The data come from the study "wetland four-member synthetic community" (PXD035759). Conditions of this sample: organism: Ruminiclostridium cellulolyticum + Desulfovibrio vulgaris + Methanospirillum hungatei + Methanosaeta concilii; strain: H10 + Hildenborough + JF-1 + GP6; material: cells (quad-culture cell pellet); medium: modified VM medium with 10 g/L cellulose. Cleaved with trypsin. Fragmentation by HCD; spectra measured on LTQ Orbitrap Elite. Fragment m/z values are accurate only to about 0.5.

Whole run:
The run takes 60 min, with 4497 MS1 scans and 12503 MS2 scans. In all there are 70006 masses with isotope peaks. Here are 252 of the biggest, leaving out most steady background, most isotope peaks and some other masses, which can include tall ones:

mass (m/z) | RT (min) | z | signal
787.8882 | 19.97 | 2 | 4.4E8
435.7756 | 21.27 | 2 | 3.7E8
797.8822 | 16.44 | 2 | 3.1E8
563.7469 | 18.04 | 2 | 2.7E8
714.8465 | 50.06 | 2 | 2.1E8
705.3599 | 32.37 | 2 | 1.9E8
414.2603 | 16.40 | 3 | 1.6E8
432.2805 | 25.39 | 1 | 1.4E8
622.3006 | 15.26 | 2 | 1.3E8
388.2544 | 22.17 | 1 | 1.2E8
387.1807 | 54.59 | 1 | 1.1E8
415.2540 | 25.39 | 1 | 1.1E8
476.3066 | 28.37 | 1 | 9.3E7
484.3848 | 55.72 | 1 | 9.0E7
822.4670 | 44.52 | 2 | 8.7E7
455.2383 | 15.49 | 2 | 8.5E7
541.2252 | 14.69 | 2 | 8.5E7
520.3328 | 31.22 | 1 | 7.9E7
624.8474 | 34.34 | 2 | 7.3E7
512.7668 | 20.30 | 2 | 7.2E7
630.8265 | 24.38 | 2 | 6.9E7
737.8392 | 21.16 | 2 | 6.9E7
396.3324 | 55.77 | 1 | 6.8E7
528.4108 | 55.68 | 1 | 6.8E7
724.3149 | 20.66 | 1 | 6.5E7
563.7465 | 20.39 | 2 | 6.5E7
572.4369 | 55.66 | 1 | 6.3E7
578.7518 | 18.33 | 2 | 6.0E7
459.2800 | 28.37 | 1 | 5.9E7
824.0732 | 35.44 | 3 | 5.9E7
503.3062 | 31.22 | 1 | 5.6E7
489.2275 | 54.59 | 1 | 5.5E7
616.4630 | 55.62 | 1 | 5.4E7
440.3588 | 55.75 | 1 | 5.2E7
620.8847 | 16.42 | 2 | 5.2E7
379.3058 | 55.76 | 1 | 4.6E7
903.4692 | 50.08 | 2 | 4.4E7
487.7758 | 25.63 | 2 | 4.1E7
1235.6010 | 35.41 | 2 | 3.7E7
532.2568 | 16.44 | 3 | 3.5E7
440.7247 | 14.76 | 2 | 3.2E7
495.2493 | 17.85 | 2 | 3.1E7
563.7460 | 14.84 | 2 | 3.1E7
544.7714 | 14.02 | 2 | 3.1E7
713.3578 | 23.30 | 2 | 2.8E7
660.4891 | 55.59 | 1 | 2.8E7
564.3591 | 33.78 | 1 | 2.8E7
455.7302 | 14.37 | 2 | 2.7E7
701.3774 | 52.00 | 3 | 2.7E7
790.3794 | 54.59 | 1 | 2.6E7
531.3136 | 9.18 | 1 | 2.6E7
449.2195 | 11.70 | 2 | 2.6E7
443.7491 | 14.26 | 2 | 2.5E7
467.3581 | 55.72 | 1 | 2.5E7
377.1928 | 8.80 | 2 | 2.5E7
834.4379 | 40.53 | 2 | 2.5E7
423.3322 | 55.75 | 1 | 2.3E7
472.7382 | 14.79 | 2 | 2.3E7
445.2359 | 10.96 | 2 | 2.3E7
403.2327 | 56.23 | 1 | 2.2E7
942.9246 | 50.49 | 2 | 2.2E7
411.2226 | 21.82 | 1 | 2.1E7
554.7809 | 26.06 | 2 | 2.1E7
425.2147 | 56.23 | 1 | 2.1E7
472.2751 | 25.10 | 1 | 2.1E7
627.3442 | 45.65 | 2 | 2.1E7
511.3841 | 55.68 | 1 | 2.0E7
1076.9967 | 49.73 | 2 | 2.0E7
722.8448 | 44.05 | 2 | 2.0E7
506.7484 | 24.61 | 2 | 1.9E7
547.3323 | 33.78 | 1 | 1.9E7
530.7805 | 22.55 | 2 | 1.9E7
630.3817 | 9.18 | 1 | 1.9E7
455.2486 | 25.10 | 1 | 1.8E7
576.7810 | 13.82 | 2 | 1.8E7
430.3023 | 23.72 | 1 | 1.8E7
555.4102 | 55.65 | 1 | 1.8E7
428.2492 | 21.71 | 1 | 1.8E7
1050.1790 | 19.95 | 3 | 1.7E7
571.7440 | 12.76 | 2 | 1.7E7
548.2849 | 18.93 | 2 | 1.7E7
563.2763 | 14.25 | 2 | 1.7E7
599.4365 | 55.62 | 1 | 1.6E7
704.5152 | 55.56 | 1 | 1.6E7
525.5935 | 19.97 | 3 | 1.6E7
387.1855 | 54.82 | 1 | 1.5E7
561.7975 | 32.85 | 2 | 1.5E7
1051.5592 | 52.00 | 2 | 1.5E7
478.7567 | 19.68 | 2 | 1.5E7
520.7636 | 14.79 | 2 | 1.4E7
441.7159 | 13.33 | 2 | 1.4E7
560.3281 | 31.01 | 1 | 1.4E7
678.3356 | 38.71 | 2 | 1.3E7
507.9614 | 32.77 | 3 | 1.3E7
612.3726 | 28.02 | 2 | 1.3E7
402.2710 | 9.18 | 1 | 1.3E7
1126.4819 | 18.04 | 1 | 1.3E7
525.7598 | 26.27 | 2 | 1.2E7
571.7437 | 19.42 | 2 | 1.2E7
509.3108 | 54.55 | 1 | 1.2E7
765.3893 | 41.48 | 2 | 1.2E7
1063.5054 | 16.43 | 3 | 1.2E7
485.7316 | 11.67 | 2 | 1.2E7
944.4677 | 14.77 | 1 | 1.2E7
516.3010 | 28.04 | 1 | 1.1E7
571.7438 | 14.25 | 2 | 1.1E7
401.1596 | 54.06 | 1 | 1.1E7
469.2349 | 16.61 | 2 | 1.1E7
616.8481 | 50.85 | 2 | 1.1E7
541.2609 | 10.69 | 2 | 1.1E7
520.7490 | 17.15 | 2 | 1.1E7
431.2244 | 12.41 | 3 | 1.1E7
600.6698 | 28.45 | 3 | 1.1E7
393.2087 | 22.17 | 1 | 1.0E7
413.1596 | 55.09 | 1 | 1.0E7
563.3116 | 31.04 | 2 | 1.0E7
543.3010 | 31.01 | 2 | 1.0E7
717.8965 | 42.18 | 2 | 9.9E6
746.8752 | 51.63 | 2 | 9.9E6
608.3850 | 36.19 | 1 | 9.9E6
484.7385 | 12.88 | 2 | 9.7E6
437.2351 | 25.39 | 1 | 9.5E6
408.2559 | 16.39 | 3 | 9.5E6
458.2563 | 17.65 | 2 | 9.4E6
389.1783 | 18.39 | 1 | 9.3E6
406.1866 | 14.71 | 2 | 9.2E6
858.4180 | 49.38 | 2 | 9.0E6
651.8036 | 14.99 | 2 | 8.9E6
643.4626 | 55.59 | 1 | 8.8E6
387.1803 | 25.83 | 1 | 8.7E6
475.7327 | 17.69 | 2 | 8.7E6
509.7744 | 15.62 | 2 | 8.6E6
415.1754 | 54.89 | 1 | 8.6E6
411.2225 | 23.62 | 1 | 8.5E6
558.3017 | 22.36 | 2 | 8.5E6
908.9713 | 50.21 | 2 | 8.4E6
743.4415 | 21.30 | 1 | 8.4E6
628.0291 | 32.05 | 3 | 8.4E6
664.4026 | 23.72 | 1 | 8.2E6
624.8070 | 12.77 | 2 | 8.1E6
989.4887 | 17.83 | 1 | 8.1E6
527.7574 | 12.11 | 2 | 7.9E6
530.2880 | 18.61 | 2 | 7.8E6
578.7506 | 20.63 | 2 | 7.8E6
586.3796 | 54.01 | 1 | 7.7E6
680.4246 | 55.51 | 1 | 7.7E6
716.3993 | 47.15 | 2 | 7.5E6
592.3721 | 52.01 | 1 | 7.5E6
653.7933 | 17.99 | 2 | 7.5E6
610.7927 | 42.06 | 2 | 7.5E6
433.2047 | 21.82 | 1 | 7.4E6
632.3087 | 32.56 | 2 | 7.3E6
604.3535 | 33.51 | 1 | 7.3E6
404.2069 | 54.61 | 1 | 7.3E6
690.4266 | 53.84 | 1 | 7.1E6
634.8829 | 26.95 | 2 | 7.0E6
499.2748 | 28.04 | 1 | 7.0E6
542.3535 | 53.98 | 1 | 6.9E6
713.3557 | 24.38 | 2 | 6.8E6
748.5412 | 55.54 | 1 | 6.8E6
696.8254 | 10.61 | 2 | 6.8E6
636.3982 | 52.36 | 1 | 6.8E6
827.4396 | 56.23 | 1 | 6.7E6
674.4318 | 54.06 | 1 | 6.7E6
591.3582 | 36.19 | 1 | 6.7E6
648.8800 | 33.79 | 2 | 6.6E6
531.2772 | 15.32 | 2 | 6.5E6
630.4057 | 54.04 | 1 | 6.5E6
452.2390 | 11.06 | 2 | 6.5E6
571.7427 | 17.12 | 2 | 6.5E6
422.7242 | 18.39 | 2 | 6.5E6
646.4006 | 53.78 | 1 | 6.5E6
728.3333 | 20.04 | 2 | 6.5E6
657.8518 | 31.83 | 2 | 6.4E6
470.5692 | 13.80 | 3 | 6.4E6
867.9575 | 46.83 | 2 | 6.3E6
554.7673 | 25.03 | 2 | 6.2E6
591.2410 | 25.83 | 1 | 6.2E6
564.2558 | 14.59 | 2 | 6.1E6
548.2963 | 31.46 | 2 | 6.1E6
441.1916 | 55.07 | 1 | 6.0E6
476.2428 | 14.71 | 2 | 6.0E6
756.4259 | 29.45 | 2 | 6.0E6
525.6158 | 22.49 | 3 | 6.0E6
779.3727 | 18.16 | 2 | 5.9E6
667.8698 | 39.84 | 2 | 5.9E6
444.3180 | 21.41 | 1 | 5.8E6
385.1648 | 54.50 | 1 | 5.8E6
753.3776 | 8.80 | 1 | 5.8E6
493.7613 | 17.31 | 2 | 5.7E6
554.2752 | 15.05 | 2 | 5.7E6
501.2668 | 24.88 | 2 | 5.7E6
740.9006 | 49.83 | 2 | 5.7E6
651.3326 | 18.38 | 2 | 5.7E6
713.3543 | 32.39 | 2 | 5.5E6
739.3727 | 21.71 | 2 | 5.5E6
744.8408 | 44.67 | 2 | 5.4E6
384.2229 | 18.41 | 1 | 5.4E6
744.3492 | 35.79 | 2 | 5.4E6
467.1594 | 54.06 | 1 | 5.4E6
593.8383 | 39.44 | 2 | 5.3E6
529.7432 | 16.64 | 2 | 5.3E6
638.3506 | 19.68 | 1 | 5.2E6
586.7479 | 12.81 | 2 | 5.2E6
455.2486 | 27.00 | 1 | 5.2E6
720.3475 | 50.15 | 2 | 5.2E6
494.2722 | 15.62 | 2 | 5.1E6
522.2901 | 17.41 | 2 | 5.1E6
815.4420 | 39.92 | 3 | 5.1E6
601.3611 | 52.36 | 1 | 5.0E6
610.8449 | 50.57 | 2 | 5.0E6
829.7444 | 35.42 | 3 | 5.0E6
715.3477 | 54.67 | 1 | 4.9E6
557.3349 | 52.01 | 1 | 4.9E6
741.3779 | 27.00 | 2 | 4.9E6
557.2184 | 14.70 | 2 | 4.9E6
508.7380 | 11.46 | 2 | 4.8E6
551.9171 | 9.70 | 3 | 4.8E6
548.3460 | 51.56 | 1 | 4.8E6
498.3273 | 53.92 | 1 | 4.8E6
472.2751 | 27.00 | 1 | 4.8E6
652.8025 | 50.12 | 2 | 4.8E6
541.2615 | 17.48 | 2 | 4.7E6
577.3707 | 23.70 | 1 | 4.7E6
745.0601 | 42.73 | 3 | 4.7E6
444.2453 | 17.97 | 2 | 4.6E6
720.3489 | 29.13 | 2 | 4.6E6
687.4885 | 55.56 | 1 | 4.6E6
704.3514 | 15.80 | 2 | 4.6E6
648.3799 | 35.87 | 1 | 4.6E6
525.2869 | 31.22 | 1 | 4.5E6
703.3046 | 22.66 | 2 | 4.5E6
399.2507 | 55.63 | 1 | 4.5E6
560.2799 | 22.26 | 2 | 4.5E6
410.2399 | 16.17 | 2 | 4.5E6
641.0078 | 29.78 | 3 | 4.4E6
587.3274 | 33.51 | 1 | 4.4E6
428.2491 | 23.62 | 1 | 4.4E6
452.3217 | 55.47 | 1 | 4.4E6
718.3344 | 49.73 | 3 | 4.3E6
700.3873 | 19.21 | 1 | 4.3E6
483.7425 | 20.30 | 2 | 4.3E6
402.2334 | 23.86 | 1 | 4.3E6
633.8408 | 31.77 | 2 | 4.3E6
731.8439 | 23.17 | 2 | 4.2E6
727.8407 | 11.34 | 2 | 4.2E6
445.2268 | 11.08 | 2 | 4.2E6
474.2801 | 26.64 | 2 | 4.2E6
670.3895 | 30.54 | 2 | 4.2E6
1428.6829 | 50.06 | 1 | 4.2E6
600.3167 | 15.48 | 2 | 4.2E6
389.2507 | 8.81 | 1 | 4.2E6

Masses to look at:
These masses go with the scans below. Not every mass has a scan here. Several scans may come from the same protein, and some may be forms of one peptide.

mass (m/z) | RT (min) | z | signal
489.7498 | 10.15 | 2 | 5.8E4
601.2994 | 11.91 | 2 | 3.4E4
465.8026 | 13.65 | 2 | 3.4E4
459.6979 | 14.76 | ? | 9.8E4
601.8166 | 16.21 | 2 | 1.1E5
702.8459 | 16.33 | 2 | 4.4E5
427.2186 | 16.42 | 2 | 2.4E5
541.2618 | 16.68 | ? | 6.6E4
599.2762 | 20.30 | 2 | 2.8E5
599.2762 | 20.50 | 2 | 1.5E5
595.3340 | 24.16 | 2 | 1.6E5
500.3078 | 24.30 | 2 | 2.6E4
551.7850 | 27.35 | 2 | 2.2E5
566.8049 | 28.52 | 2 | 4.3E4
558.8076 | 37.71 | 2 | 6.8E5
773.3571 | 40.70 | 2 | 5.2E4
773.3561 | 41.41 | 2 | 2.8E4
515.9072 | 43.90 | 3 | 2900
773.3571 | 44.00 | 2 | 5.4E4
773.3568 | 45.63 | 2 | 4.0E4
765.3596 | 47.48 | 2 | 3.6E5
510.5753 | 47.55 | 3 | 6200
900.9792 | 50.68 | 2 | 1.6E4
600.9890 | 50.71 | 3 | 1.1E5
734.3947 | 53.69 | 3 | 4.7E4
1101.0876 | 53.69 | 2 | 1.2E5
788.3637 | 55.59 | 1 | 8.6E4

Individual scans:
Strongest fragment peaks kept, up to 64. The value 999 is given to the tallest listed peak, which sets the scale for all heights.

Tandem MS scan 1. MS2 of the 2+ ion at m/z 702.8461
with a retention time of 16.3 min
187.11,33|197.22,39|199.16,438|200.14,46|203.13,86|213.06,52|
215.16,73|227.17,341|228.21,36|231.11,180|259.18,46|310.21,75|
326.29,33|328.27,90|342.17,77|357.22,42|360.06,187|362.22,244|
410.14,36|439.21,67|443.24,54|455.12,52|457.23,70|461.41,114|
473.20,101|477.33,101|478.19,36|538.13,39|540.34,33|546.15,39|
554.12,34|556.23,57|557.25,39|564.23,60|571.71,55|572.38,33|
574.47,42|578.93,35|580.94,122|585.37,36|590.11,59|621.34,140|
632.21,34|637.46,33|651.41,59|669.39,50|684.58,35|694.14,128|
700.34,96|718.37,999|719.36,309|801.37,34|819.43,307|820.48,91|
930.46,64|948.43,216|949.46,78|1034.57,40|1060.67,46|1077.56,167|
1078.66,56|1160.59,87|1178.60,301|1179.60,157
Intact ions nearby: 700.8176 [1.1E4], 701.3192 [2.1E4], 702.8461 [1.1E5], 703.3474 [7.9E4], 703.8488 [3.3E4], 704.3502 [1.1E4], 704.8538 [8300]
Best candidate: ILTEETPGSN(deam)GSAK (prob. 99%)
From: ATPase AAA-2 domain protein (Ccel_0327, B8I5P7)
Explained peaks: 718.37 y8, 199.16 a2, 227.17 b2, 719.36 y8 isotope, 819.43 y9, 1178.60 y12, 362.22 y4, 948.43 y10, 360.06 y8 2+, 1077.56 y11, 1179.60 y12 isotope, 621.34 y7, 694.14 p-H2O 2+, 580.94 y12-H2O 2+, 477.33 y5, 700.34 y8-H2O, 820.48 y9 isotope, 328.27 b3, 1160.59 y12-H2O, 949.46 y10 isotope, 310.21 b3-H2O, 457.23 b4, 439.21 b4-H2O, 930.46 y10-H2O, 564.23 y6, 1078.66 y11 isotope, 669.39 b6-H2O, 478.19 y5 isotope, 801.37 y9-H2O

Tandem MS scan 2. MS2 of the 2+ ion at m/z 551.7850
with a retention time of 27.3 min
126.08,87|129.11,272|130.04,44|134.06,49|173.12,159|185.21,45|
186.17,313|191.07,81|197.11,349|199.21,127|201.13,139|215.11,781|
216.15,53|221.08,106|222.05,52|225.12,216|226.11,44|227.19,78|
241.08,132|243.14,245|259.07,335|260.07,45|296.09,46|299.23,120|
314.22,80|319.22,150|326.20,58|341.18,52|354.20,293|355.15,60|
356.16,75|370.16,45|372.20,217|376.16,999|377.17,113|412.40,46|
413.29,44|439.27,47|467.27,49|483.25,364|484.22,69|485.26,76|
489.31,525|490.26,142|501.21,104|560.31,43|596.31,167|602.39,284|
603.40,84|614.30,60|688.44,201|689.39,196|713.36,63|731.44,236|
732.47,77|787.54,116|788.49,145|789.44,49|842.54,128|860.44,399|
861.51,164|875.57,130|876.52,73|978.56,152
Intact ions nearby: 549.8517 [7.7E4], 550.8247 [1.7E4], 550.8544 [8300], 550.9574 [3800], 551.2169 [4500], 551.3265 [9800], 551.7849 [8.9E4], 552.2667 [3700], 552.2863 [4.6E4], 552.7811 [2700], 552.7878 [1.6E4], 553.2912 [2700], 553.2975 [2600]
Best candidate: EIEELIGKGD (prob. 99%)
From: ATPase AAA-2 domain protein (Ccel_0327, B8I5P7)
Explained peaks: 376.16 y4, 215.11 a2, 489.31 y5, 860.44 y8, 483.25 b4-H2O, 354.20 b3-H2O, 602.39 y6, 243.14 b2, 731.44 y7, 372.20 b3, 225.12 b2-H2O, 596.31 b5-H2O, 861.51 y8 isotope, 173.12 y2-H2O, 319.22 y3, 490.26 y5 isotope, 377.17 y4 isotope, 501.21 b4, 603.40 y6 isotope, 191.07 y2, 732.47 y7 isotope, 485.26 b9 2+, 713.36 y7-H2O, 614.30 b5, 134.06 y1

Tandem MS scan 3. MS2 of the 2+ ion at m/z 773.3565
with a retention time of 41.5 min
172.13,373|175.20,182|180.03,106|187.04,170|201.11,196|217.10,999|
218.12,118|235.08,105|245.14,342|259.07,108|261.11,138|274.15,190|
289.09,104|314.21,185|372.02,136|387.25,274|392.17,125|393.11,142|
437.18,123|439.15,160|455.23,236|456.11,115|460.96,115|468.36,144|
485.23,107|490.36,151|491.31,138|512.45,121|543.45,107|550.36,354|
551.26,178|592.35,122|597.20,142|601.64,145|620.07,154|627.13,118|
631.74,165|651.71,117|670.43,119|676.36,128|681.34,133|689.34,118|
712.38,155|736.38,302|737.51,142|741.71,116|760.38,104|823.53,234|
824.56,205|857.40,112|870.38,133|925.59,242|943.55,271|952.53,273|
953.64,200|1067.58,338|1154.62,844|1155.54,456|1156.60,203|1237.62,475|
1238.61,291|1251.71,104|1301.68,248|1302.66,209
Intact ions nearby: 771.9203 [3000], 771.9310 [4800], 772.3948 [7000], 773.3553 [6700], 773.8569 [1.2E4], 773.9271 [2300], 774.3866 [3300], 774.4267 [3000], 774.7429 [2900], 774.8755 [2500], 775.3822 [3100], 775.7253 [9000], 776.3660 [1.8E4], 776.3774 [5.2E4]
Best candidate: MIM(ox)SDESWYIVR (prob. 90%) / M(ox)IMSDESWYIVR (prob. 10%)
From: Transcription termination/antitermination protein NusG (nusG, B8I5B4)
Explained peaks, assuming the first: 217.10 a2, 1154.62 y9, 1155.54 y9 isotope, 550.36 y4, 245.14 b2, 1067.58 y8, 736.38 y5, 387.25 y3, 952.53 y7, 1301.68 y10, 823.53 y6, 1302.66 y10 isotope, 953.64 y7 isotope, 274.15 y2, 175.20 y1, 737.51 y5 isotope, 392.17 b3

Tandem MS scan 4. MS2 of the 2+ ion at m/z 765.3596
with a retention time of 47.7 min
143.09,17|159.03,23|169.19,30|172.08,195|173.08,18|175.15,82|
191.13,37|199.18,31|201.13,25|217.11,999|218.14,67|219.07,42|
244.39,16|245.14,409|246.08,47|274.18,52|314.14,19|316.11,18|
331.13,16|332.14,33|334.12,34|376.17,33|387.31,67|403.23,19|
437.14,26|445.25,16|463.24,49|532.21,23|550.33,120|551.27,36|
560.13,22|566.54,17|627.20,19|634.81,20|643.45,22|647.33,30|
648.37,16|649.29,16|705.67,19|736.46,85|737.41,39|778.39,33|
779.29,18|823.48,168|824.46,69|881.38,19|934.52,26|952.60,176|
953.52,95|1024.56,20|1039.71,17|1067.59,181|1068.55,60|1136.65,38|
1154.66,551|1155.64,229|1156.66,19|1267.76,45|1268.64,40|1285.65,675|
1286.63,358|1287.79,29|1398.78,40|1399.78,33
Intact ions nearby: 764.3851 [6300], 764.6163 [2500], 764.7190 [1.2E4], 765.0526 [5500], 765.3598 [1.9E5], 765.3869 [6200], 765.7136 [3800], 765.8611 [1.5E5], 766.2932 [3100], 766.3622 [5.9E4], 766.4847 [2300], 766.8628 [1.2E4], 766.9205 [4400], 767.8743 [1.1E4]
Against scan 3, the neutral mass is about 15.99 Da lighter. Shared peaks include that scan's y2, y3, y4, y5, y6, y7, y8 and y9. Shifted by that mass: that scan's b3 to 376.17, y10 to 1285.65.
Best candidate: MIMSDESWYIVR (prob. 99%)
From: Transcription termination/antitermination protein NusG (nusG, B8I5B4)
Explained peaks: 217.11 a2, 1285.65 y10, 1154.66 y9, 245.14 b2, 1286.63 y10 isotope, 1155.64 y9 isotope, 1067.59 y8, 952.60 y7, 823.48 y6, 550.33 y4, 953.52 y7 isotope, 736.46 y5, 175.15 y1, 824.46 y6 isotope, 387.31 y3, 1068.55 y8 isotope, 274.18 y2, 463.24 b4, 1267.76 y10-H2O, 1398.78 y11, 737.41 y5 isotope, 1136.65 y9-H2O, 551.27 y4 isotope, 1399.78 y11 isotope, 376.17 b3, 934.52 y7-H2O, 159.03 Imm-W, 560.13 b5-H2O, 643.45 y10 2+, 445.25 b4-H2O

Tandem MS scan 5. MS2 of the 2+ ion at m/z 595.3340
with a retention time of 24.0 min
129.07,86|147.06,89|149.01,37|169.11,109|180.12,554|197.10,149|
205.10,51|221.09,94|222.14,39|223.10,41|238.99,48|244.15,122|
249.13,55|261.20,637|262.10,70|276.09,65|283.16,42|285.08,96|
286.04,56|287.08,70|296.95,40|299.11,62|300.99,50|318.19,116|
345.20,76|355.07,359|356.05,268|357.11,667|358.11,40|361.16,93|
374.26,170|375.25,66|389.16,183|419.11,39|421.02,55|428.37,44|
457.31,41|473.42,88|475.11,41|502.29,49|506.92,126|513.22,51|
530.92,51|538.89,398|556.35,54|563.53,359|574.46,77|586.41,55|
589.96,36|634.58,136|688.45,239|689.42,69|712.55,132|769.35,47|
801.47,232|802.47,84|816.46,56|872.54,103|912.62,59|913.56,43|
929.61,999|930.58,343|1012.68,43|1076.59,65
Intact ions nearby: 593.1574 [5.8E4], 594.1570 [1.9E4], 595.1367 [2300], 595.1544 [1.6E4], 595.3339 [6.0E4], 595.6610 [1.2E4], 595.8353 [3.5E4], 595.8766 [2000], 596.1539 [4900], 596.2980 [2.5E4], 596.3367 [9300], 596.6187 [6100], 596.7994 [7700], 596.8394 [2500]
Best candidate: LM(ox)GAINTVINK (prob. 99%)
From: Shikimate dehydrogenase (NADP(+)) (aroE, B8I7B9)
Explained peaks: 929.61 y9, 261.20 y2 or b2, 538.89 y10 2+, 930.58 y9 isotope, 688.45 y6, 801.47 y7, 389.16 b4, 374.26 y3, 244.15 y2-NH3 or b2-NH3, 318.19 b3, 872.54 y8, 361.16 a4, 147.06 y1, 473.42 y4, 129.07 y1-H2O, 802.47 y7 isotope, 574.46 y5, 1076.59 y10, 816.46 b8, 586.41 p-H2O 2+, 556.35 y5-H2O, 502.29 b5

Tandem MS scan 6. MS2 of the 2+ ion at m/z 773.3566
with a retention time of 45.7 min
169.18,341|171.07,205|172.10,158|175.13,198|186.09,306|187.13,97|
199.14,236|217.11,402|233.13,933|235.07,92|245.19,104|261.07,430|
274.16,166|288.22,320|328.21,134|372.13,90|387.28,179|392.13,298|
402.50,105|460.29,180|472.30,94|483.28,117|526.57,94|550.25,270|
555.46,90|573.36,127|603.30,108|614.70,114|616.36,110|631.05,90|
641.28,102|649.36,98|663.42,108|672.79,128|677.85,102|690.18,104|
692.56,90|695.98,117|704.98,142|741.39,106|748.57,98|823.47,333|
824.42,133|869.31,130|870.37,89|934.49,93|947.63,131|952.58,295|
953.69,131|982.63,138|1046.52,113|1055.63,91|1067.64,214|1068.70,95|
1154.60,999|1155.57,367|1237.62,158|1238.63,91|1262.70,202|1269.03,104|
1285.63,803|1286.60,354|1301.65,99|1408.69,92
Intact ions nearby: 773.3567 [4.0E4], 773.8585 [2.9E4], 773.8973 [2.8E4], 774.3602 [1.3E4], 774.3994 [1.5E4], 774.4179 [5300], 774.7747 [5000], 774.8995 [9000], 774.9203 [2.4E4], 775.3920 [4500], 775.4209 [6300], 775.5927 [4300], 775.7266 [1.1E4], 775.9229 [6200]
Same precursor as scan 3, but 4 min later. A modification may sit on another residue here, which would move the fragments between the two sites. Shared peaks include scan 3's y1, y2, y3, y4, y6, y7, y8 and y9.
Best candidate: M(ox)IMSDESWYIVR (prob. 95%)
From: Transcription termination/antitermination protein NusG (nusG, B8I5B4)
Explained peaks: 1154.60 y9, 233.13 a2, 1285.63 y10, 261.07 b2, 1155.57 y9 isotope, 1286.60 y10 isotope, 823.47 y6, 392.13 b3, 952.58 y7, 550.25 y4, 1067.64 y8, 175.13 y1, 387.28 y3, 274.16 y2, 824.42 y6 isotope, 953.69 y7 isotope, 1068.70 y8 isotope, 934.49 y7-H2O

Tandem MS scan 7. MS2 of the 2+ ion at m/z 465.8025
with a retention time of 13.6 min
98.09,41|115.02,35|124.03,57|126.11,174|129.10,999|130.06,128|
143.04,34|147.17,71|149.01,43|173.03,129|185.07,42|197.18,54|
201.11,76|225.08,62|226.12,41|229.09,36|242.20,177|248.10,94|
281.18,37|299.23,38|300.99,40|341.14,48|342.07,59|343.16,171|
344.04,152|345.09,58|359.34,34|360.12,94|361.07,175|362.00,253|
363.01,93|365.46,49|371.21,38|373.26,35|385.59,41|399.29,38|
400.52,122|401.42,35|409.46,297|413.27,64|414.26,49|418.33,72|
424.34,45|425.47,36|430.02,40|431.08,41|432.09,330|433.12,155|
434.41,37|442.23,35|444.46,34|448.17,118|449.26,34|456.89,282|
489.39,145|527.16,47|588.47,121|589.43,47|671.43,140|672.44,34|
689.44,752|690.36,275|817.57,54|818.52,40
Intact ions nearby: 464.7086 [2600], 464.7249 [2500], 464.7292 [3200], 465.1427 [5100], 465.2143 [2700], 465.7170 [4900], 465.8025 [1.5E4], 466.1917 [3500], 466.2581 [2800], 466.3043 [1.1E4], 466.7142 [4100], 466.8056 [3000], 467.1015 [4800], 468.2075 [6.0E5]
Best candidate: LKTVAGLTK (prob. 99%)
From: Division initiation protein (Ccel_0570, B8I727)
Explained peaks: 129.10 y1-H2O, 689.44 y7, 409.46 y8 2+, 456.89 p-H2O 2+, 690.36 y7 isotope, 242.20 b2, 361.07 y3, 343.16 b3, 489.39 y5, 671.43 y7-H2O, 588.47 y6, 248.10 y2, 418.33 y4, 147.17 y1, 225.08 b2-NH3, 817.57 y8, 589.43 y6 isotope, 424.34 b4-H2O, 442.23 b4

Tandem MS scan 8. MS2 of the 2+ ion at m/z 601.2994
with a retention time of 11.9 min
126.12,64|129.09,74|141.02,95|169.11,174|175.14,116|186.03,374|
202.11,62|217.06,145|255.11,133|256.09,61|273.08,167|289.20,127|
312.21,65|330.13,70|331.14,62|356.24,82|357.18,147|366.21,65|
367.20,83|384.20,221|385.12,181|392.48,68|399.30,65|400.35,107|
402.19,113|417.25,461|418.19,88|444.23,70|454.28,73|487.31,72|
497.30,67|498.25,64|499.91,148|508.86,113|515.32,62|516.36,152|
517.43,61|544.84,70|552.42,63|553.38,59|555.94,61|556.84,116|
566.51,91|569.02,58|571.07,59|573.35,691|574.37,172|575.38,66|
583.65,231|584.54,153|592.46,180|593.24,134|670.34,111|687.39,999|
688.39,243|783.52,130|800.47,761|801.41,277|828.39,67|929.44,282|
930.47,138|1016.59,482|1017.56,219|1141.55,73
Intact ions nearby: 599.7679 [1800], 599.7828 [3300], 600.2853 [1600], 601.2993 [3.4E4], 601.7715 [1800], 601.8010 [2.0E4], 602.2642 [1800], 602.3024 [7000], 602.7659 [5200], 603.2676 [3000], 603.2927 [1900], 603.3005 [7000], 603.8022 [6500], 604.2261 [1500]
Best candidate: ANSELNGVQNR (prob. 99%)
From: Release factor glutamine methyltransferase (prmC, B8I1M7)
Explained peaks: 687.39 y6, 800.47 y7, 573.35 y5, 1016.59 y9, 417.25 y3, 186.03 b2, 929.44 y8, 801.41 y7 isotope, 688.39 y6 isotope, 384.20 b4-H2O, 1017.56 y9 isotope, 592.46 p-H2O 2+, 169.11 b2-NH3, 574.37 y5 isotope, 273.08 b3, 516.36 y4, 499.91 y9-H2O 2+, 930.47 y8 isotope, 255.11 b3-H2O, 783.52 y7-NH3, 289.20 y2, 175.14 y1, 556.84 y10-H2O 2+, 402.19 b4, 508.86 y9 2+, 670.34 y6-NH3, 418.19 y3 isotope, 487.31 a5, 497.30 b5-H2O, 399.30 y3-H2O, 515.32 b5, 517.43 y4 isotope

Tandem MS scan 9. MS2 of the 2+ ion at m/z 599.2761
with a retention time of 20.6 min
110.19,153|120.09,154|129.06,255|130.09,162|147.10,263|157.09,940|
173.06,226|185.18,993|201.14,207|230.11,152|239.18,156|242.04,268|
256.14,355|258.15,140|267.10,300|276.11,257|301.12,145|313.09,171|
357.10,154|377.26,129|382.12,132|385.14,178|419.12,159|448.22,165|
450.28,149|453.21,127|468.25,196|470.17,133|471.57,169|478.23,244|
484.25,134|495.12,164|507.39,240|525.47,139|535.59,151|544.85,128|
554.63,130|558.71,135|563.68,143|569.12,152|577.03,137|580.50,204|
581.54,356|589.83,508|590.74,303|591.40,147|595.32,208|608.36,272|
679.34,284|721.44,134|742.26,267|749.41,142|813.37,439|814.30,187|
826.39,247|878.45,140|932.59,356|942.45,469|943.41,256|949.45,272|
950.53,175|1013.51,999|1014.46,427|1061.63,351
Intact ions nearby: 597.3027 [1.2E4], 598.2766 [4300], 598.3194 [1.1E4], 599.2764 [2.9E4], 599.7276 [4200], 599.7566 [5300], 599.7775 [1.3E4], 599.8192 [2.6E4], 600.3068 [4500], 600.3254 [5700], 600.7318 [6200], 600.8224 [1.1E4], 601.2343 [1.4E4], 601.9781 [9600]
Best candidate: ALAEAM(ox)FGDEK (prob. 99%)
From: ATPase AAA-2 domain protein (Ccel_0327, B8I5P7)
Explained peaks: 1013.51 y9, 185.18 b2, 157.09 a2, 589.83 p-H2O 2+, 942.45 y8, 813.37 y7, 1014.46 y9 isotope, 256.14 b3, 742.26 y6, 147.10 y1, 276.11 y2, 943.41 y8 isotope, 129.06 y1-H2O, 507.39 y9 2+, 595.32 y5, 814.30 y7 isotope, 385.14 b4, 448.22 y4, 120.09 Imm-F, 258.15 y2-H2O

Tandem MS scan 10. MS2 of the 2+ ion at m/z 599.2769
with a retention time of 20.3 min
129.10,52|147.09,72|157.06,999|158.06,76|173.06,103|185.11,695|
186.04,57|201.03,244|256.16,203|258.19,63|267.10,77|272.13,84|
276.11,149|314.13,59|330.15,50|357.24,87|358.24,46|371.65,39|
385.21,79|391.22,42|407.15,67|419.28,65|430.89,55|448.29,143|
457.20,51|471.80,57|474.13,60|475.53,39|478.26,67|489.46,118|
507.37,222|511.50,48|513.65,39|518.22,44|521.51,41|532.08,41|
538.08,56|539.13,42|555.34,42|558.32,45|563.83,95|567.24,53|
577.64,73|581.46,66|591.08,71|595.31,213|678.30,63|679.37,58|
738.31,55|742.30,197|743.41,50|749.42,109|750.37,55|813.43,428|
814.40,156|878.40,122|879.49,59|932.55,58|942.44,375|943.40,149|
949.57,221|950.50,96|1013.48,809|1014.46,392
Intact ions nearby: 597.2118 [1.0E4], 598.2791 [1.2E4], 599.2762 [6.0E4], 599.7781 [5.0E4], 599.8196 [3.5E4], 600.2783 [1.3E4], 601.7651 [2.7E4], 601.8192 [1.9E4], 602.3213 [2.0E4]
The same precursor as scan 9 and at about the same time. The peaks in common include that scan's y2, y4, y5, y6, y7, y8, y9 and y9 2+.
Best candidate: ALAEAM(ox)FGDEK (prob. 99%)
From: ATPase AAA-2 domain protein (Ccel_0327, B8I5P7)
Explained peaks: 157.06 a2, 1013.48 y9, 185.11 b2, 813.43 y7, 1014.46 y9 isotope, 942.44 y8, 507.37 y9 2+, 595.31 y5, 256.16 b3, 742.30 y6, 814.40 y7 isotope, 276.11 y2, 943.40 y8 isotope, 448.29 y4, 563.83 y10 2+, 357.24 a4, 385.21 b4, 147.09 y1, 407.15 y7 2+, 258.19 y2-H2O, 471.80 y8 2+, 750.37 b7, 129.10 y1-H2O, 743.41 y6 isotope, 391.22 y3, 371.65 y6 2+

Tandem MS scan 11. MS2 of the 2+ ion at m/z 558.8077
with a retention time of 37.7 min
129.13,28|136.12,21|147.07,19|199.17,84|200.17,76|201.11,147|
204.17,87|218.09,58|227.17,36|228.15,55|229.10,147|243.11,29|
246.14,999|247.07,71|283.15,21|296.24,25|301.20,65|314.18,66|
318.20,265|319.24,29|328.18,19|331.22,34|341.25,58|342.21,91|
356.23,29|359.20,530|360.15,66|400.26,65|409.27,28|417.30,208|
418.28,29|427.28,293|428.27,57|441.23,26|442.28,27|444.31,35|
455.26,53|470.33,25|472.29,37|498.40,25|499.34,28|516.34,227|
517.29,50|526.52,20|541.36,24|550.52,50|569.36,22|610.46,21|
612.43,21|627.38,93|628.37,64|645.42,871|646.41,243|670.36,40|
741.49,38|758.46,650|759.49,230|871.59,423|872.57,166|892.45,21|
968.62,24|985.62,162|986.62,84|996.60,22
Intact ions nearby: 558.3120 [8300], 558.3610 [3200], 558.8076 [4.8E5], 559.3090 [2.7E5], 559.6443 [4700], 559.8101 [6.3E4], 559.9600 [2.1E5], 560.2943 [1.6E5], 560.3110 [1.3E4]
Best candidate: MNLIEVVNGK (prob. 99%)
From: Shikimate dehydrogenase (NADP(+)) (aroE, B8I7B9)
Explained peaks: 246.14 b2, 645.42 y6, 758.46 y7, 359.20 b3, 871.59 y8, 427.28 y8-H2O 2+, 318.20 y3, 646.41 y6 isotope, 759.49 y7 isotope, 516.34 y5, 417.30 y4, 872.57 y8 isotope, 985.62 y9, 229.10 b2-NH3, 627.38 y6-H2O, 342.21 b3-NH3, 204.17 y2, 986.62 y9 isotope, 360.15 b3 isotope, 301.20 y3-NH3, 400.26 y4-NH3, 218.09 a2, 341.25 b3-H2O, 228.15 b2-H2O, 455.26 b4-NH3, 517.29 y5 isotope, 741.49 y7-NH3, 472.29 b4, 444.31 a4, 331.22 a3, 418.28 y4 isotope, 129.13 y1-H2O, 499.34 y5-NH3, 968.62 y9-NH3, 147.07 y1

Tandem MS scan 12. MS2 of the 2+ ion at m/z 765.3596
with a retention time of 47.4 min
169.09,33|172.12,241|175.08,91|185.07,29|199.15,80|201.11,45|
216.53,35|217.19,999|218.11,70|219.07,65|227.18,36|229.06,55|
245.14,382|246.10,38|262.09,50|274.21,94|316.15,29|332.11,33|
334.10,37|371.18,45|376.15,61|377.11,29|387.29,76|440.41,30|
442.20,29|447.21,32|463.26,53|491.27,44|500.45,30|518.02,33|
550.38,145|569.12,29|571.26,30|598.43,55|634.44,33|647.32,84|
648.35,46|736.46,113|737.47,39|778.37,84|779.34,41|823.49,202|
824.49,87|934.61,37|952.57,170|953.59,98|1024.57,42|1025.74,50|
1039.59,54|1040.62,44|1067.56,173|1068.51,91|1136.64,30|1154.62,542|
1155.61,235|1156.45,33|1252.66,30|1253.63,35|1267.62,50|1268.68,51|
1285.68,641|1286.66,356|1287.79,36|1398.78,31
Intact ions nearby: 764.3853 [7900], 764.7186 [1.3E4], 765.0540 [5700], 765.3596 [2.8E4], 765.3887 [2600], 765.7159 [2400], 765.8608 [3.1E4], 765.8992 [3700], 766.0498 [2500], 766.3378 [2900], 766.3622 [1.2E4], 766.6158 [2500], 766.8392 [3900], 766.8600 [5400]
The same precursor as scan 4 and at about the same time. Recurring here: scan 4's y4, y5, y6, y7, y8, y9, y10 and y11.
Best candidate: MIMSDESWYIVR (prob. 99%)
From: Transcription termination/antitermination protein NusG (nusG, B8I5B4)
Explained peaks: 217.19 a2, 1285.68 y10, 1154.62 y9, 245.14 b2, 1286.66 y10 isotope, 1155.61 y9 isotope, 823.49 y6, 1067.56 y8, 952.57 y7, 550.38 y4, 736.46 y5, 953.59 y7 isotope, 274.21 y2, 1068.51 y8 isotope, 175.08 y1, 824.49 y6 isotope, 387.29 y3, 376.15 b3, 463.26 b4, 1268.68 y10-NH3, 1267.62 y10-H2O, 737.47 y5 isotope, 934.61 y7-H2O, 227.18 b2-H2O, 1398.78 y11, 1136.64 y9-H2O

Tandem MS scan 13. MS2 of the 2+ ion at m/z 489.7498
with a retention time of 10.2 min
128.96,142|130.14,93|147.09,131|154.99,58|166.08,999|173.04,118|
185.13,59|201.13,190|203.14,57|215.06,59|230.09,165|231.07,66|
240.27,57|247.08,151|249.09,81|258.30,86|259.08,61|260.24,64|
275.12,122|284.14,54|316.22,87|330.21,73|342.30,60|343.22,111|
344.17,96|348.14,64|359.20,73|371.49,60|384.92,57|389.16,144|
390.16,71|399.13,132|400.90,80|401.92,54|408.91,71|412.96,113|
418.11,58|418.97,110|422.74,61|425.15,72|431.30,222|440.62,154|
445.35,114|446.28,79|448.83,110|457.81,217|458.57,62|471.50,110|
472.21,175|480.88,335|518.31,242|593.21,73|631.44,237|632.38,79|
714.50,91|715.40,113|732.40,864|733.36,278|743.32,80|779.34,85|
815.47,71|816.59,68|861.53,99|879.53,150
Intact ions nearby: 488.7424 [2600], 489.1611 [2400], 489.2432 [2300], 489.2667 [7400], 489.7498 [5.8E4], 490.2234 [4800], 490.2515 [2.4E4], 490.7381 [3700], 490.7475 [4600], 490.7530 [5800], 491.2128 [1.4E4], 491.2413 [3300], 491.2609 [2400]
Best candidate: VM(ox)TLENQK (prob. 99%)
From: Division initiation protein (Ccel_0570, B8I727)
Explained peaks: 732.40 y6, 480.88 p-H2O 2+, 733.36 y6 isotope, 518.31 y4, 631.44 y5, 247.08 b2, 879.53 y7, 389.16 y3, 147.09 y1, 275.12 y2, 715.40 y6-NH3, 316.22 y5 2+, 632.38 y5 isotope, 330.21 b3-H2O, 815.47 b7-NH3, 348.14 b3

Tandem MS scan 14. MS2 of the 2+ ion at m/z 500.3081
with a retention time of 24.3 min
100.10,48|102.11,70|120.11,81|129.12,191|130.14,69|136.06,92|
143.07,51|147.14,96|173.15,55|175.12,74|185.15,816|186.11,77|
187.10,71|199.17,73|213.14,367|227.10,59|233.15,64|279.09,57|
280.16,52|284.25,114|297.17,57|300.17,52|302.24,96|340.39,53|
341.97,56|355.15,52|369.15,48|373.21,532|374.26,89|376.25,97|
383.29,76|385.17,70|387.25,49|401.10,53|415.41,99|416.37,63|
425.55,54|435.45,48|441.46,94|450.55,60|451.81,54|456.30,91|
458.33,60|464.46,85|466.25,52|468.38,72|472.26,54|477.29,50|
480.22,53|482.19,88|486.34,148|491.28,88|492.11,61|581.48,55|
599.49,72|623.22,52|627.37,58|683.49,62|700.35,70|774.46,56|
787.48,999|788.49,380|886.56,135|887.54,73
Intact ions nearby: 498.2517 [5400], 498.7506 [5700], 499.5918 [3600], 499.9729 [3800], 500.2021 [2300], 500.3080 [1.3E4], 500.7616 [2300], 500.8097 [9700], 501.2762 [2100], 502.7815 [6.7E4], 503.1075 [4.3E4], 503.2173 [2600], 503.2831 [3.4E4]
Best candidate: IVSTILPEK (prob. 99%)
From: Shikimate dehydrogenase (NADP(+)) (aroE, B8I7B9)
Explained peaks: 787.48 y7, 185.15 a2, 373.21 y3, 788.49 y7 isotope, 213.14 b2, 129.12 y1-H2O, 486.34 y4, 886.56 y8, 147.14 y1, 374.26 y3 isotope, 491.28 p-H2O 2+, 383.29 b4-H2O, 887.54 y8 isotope, 468.38 y4-H2O, 700.35 y6, 683.49 y6-NH3, 627.37 b6, 581.48 y5-H2O, 355.15 y3-H2O, 300.17 b3

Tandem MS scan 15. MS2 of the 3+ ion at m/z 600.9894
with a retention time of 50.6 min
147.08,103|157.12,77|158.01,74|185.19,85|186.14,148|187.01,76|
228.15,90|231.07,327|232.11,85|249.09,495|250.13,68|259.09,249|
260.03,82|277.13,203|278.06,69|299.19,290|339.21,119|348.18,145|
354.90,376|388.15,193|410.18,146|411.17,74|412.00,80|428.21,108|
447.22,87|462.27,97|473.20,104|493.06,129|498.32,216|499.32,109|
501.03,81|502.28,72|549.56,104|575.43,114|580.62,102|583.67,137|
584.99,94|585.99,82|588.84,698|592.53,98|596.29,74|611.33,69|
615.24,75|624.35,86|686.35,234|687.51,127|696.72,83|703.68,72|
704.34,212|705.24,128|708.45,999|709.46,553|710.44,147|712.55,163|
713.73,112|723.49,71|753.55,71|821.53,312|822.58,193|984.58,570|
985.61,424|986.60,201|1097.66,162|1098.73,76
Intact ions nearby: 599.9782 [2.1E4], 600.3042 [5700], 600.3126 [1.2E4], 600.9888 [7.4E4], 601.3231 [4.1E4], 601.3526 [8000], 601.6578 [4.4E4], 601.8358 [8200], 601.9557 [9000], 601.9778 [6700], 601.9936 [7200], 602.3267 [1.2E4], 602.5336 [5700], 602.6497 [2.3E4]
Best candidate: EFEINAIYLPIHVDK (prob. 99%)
From: Shikimate dehydrogenase (NADP(+)) (aroE, B8I7B9)
Explained peaks: 708.45 y6, 984.58 y8, 709.46 y6 isotope, 249.09 a2, 985.61 y8 isotope, 354.90 y6 2+, 821.53 y7, 259.09 b2-H2O, 686.35 b6-H2O, 498.32 y4, 704.34 b6, 277.13 b2, 388.15 b3-H2O, 822.58 y7 isotope, 1097.66 y9, 493.06 y8 2+, 687.51 b6-H2O isotope, 549.56 y9 2+, 147.08 y1, 584.99 y10 2+, 1098.73 y9 isotope, 615.24 b5-H2O, 596.29 b10 2+, 611.33 y5

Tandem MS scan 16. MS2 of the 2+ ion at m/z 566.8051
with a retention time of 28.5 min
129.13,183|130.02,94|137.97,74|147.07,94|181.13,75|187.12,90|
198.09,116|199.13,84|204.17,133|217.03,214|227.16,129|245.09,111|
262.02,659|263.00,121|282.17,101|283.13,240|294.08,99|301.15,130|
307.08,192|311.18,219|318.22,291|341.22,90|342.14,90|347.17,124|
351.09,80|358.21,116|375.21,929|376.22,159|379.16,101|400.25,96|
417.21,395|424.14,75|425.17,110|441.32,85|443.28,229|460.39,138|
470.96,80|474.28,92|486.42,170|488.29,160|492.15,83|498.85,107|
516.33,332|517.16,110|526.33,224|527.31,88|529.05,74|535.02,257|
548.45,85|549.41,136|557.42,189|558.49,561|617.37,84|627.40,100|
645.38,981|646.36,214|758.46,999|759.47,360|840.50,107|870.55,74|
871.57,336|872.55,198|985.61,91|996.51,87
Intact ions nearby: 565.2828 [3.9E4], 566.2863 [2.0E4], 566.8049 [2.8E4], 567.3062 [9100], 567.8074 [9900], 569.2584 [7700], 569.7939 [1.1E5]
Compared with scan 11, the neutral mass is about 15.99 Da heavier. Recurring here: that scan's y2, y3, y4, y5, y6, y7, y8 and y9. Moved by the same mass: that scan's b2 to 262.02, b3 to 375.21, b4 to 488.29.
Best candidate: M(ox)NLIEVVNGK (prob. 99%)
From: Shikimate dehydrogenase (NADP(+)) (aroE, B8I7B9)
Explained peaks: 758.46 y7, 645.38 y6, 375.21 b3, 262.02 b2, 417.21 y4, 759.47 y7 isotope, 871.57 y8, 516.33 y5, 318.22 y3, 646.36 y6 isotope, 872.55 y8 isotope, 129.13 y1-H2O, 488.29 b4, 376.22 b3 isotope, 204.17 y2, 301.15 y3-NH3, 347.17 a3, 358.21 b3-NH3, 245.09 b2-NH3, 517.16 y5 isotope, 627.40 y6-H2O, 400.25 y4-NH3, 147.07 y1, 985.61 y9, 187.12 y2-NH3, 617.37 b5

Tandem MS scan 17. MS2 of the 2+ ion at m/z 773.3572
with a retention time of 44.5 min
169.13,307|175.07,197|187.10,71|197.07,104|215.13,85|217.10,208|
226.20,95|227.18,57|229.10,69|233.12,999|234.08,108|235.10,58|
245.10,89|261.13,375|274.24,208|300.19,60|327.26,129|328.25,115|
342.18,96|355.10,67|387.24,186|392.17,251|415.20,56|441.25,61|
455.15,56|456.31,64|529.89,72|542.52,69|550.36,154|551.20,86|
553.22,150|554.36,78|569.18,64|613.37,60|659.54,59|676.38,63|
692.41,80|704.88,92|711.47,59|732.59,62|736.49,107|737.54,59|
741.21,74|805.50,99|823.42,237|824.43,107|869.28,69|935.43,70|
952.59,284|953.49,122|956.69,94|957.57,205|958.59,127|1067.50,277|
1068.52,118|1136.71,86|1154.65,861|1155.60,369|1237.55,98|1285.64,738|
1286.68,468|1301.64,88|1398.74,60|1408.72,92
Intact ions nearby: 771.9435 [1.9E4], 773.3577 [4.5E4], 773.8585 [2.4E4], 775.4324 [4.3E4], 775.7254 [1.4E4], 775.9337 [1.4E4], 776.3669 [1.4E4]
The same precursor as scan 6. Recurring here: that scan's y2, y3, y4, y6, y7, y8, y9 and y10.
Best candidate: M(ox)IMSDESWYIVR (prob. 95%)
From: Transcription termination/antitermination protein NusG (nusG, B8I5B4)
Explained peaks: 233.12 a2, 1154.65 y9, 1285.64 y10, 1286.68 y10 isotope, 261.13 b2, 1155.60 y9 isotope, 952.59 y7, 1067.50 y8, 392.17 b3, 823.42 y6, 274.24 y2, 175.07 y1, 387.24 y3, 550.36 y4, 953.49 y7 isotope, 1068.52 y8 isotope, 736.49 y5, 824.43 y6 isotope, 805.50 y6-H2O, 935.43 y7-NH3, 1398.74 y11, 737.54 y5 isotope

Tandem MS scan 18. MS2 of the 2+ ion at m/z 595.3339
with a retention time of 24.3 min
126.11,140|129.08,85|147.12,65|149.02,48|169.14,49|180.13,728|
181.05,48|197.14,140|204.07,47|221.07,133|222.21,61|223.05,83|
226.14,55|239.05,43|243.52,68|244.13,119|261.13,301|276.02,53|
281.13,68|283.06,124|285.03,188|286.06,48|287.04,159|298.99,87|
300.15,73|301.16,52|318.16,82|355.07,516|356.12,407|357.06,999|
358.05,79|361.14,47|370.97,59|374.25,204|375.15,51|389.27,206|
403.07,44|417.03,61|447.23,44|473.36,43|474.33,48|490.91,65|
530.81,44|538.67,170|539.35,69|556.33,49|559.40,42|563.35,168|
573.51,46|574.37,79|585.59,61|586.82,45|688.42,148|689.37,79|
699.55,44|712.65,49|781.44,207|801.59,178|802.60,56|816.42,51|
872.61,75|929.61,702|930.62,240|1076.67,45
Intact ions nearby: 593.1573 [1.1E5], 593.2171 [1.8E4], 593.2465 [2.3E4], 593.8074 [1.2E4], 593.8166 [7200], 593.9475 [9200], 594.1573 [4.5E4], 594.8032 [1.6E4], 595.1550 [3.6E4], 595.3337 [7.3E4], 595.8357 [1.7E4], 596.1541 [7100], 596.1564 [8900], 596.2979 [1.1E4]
The same precursor as scan 5 and at about the same time. Recurring here: that scan's y4, y5, y6, y7, y8, y9, y10 and y10 2+.
Best candidate: LM(ox)GAINTVINK (prob. 99%)
From: Shikimate dehydrogenase (NADP(+)) (aroE, B8I7B9)
Explained peaks: 929.61 y9, 261.13 y2 or b2, 930.62 y9 isotope, 389.27 b4, 374.25 y3, 801.59 y7, 538.67 y10 2+, 688.42 y6, 244.13 y2-NH3 or b2-NH3, 129.08 y1-H2O, 318.16 b3, 574.37 y5, 872.61 y8, 147.12 y1, 802.60 y7 isotope, 375.15 y3 isotope, 816.42 b8, 556.33 y5-H2O, 474.33 a5, 361.14 a4, 1076.67 y10, 473.36 y4

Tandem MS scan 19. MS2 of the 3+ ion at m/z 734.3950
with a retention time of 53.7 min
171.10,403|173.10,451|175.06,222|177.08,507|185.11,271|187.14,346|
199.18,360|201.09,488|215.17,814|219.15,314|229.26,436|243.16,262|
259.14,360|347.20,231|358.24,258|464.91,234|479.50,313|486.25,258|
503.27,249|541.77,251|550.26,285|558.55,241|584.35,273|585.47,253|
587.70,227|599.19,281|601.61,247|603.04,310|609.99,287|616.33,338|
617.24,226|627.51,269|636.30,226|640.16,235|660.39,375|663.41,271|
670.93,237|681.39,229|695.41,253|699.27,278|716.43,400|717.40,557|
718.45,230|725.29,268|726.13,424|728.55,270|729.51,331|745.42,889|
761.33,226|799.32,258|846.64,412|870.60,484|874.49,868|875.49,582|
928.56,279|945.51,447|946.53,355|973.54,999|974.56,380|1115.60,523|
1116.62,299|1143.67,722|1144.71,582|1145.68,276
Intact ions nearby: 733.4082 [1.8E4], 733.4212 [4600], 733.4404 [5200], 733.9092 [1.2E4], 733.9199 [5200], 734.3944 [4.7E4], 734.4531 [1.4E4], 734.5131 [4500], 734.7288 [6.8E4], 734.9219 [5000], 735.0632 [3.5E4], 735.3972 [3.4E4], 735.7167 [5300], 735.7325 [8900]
Best candidate: VTSGPLENFIGIVEEINLEK (prob. 99%)
From: Transcription termination/antitermination protein NusG (nusG, B8I5B4)
Explained peaks: 973.54 y8, 745.42 y6, 874.49 y7, 1143.67 y10, 875.49 y7 isotope, 1144.71 y10 isotope, 1115.60 b11, 201.09 b2, 945.51 b9, 974.56 y8 isotope, 616.33 y5, 1116.62 b11 isotope, 486.25 y4-NH3, 503.27 y4, 558.55 b11 2+

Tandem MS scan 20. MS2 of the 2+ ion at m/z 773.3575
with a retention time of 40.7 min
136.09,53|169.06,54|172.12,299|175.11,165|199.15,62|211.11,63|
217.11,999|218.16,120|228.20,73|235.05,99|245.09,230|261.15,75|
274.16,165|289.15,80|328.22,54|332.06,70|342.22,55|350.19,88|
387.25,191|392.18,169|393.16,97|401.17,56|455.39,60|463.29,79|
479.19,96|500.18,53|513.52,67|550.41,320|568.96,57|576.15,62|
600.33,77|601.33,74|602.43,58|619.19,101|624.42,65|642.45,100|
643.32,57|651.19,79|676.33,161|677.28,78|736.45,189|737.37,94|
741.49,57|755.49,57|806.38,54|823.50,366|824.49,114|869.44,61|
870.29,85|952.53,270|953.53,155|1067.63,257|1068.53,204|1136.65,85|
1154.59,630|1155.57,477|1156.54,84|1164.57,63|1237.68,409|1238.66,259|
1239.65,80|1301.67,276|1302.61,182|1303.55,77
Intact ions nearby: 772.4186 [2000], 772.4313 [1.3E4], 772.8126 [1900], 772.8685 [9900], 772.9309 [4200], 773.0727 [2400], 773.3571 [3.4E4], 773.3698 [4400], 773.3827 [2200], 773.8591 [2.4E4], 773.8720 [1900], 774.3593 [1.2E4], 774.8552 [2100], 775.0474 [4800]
Same precursor as scan 17, but 4 min earlier. A modification may sit on another residue here, which would move the fragments between the two sites. Recurring here: that scan's y2, y3, y4, y5, y6, y7, y8 and y9.
Best candidate: MIM(ox)SDESWYIVR (prob. 95%)
From: Transcription termination/antitermination protein NusG (nusG, B8I5B4)
Explained peaks: 217.11 a2, 1154.59 y9, 1155.57 y9 isotope, 823.50 y6, 550.41 y4, 1301.67 y10, 952.53 y7, 1067.63 y8, 245.09 b2, 1068.53 y8 isotope, 387.25 y3, 736.45 y5, 1302.61 y10 isotope, 392.18 b3, 274.16 y2, 175.11 y1, 953.53 y7 isotope, 824.49 y6 isotope, 642.45 y10-H2O 2+, 479.19 b4, 737.37 y5 isotope, 1136.65 y9-H2O, 576.15 b5-H2O, 806.38 y6-NH3, 136.09 Imm-Y

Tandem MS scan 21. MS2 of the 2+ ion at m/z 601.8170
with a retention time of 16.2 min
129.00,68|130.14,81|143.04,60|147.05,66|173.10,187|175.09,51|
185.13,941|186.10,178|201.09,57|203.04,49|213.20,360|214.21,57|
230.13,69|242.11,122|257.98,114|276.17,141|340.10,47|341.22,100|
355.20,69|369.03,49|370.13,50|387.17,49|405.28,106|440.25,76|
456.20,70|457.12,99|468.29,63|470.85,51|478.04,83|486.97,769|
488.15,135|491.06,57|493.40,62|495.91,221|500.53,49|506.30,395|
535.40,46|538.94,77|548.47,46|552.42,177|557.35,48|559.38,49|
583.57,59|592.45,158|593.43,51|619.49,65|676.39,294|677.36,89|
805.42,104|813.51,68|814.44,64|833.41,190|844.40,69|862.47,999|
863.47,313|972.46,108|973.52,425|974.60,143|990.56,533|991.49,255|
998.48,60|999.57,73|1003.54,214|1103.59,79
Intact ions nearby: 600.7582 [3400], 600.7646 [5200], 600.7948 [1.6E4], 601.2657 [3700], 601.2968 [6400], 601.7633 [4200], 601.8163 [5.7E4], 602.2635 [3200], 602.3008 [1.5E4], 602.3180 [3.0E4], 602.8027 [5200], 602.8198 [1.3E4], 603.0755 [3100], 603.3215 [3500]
Best candidate: VLQGQ(deam)GITEEK (prob. 98%)
From: ATPase AAA-2 domain protein (Ccel_0327, B8I5P7)
Explained peaks: 862.47 y8, 185.13 a2, 486.97 y9-H2O 2+, 990.56 y9, 973.52 y9-NH3, 506.30 y4, 213.20 b2, 863.47 y8 isotope, 676.39 y6, 991.49 y9 isotope, 495.91 y9 2+, 552.42 y10 2+, 974.60 y9-NH3 isotope, 276.17 y2, 972.46 y9-H2O, 405.28 y3, 805.42 y7, 341.22 b3, 677.36 y6 isotope, 130.14 y1-NH3, 1103.59 y10, 844.40 y8-H2O, 147.05 y1, 619.49 y5, 387.17 y3-H2O

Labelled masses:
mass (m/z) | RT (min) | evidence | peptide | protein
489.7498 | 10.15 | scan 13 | VM(ox)TLENQK | Division initiation protein (B8I727)
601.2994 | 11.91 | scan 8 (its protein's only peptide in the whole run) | ANSELNGVQNR | prmC (rests on one peptide)
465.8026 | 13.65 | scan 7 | LKTVAGLTK | Division initiation protein (B8I727)
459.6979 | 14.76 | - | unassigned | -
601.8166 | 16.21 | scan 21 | VLQGQ(deam)GITEEK | ATPase AAA-2 domain protein (B8I5P7)
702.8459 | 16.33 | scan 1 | ILTEETPGSN(deam)GSAK | ATPase AAA-2 domain protein (B8I5P7)
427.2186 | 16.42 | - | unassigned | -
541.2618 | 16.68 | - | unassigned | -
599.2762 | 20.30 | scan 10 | ALAEAM(ox)FGDEK | ATPase AAA-2 domain protein (B8I5P7)
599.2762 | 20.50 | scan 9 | ALAEAM(ox)FGDEK | ATPase AAA-2 domain protein (B8I5P7)
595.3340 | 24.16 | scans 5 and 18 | LM(ox)GAINTVINK | aroE
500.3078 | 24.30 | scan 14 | IVSTILPEK | aroE
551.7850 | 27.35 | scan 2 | EIEELIGKGD | ATPase AAA-2 domain protein (B8I5P7)
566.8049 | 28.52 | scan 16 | M(ox)NLIEVVNGK | aroE
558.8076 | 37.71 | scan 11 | MNLIEVVNGK | aroE
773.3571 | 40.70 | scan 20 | MIM(ox)SDESWYIVR | nusG
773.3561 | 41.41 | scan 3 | MIM(ox)SDESWYIVR (site uncertain) | nusG
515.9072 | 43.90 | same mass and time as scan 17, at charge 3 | M(ox)IMSDESWYIVR | nusG
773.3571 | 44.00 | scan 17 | M(ox)IMSDESWYIVR | nusG
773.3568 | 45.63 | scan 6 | M(ox)IMSDESWYIVR | nusG
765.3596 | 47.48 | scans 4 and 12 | MIMSDESWYIVR | nusG
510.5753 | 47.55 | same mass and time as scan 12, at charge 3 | MIMSDESWYIVR | nusG
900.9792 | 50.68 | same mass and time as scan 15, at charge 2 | EFEINAIYLPIHVDK | aroE
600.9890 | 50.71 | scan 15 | EFEINAIYLPIHVDK | aroE
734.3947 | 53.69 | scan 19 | VTSGPLENFIGIVEEINLEK | nusG
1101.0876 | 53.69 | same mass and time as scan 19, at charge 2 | VTSGPLENFIGIVEEINLEK | nusG
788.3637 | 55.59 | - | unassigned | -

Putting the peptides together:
- Scans 1, 2, 9, 10 and 21: 4 peptides of ATPase AAA-2 domain protein (Ccel_0327, B8I5P7). These scans cover residues 48-58, 62-71, 141-154 and 559-569 of its 810 residues.
- Scans 3, 4, 6, 12, 17, 19 and 20: 2 peptides of Transcription termination/antitermination protein NusG (nusG, B8I5B4). These scans cover residues 71-82 and 127-146 of its 172 residues.
- Scans 5, 11, 14, 15, 16 and 18: 4 peptides of Shikimate dehydrogenase (NADP(+)) (aroE, B8I7B9). These scans cover residues 1-10, 36-50, 91-101 and 180-188 of its 294 residues.
- Scans 7 and 13: 2 peptides of Division initiation protein (Ccel_0570, B8I727). These scans cover residues 36-43 and 96-104 of its 236 residues.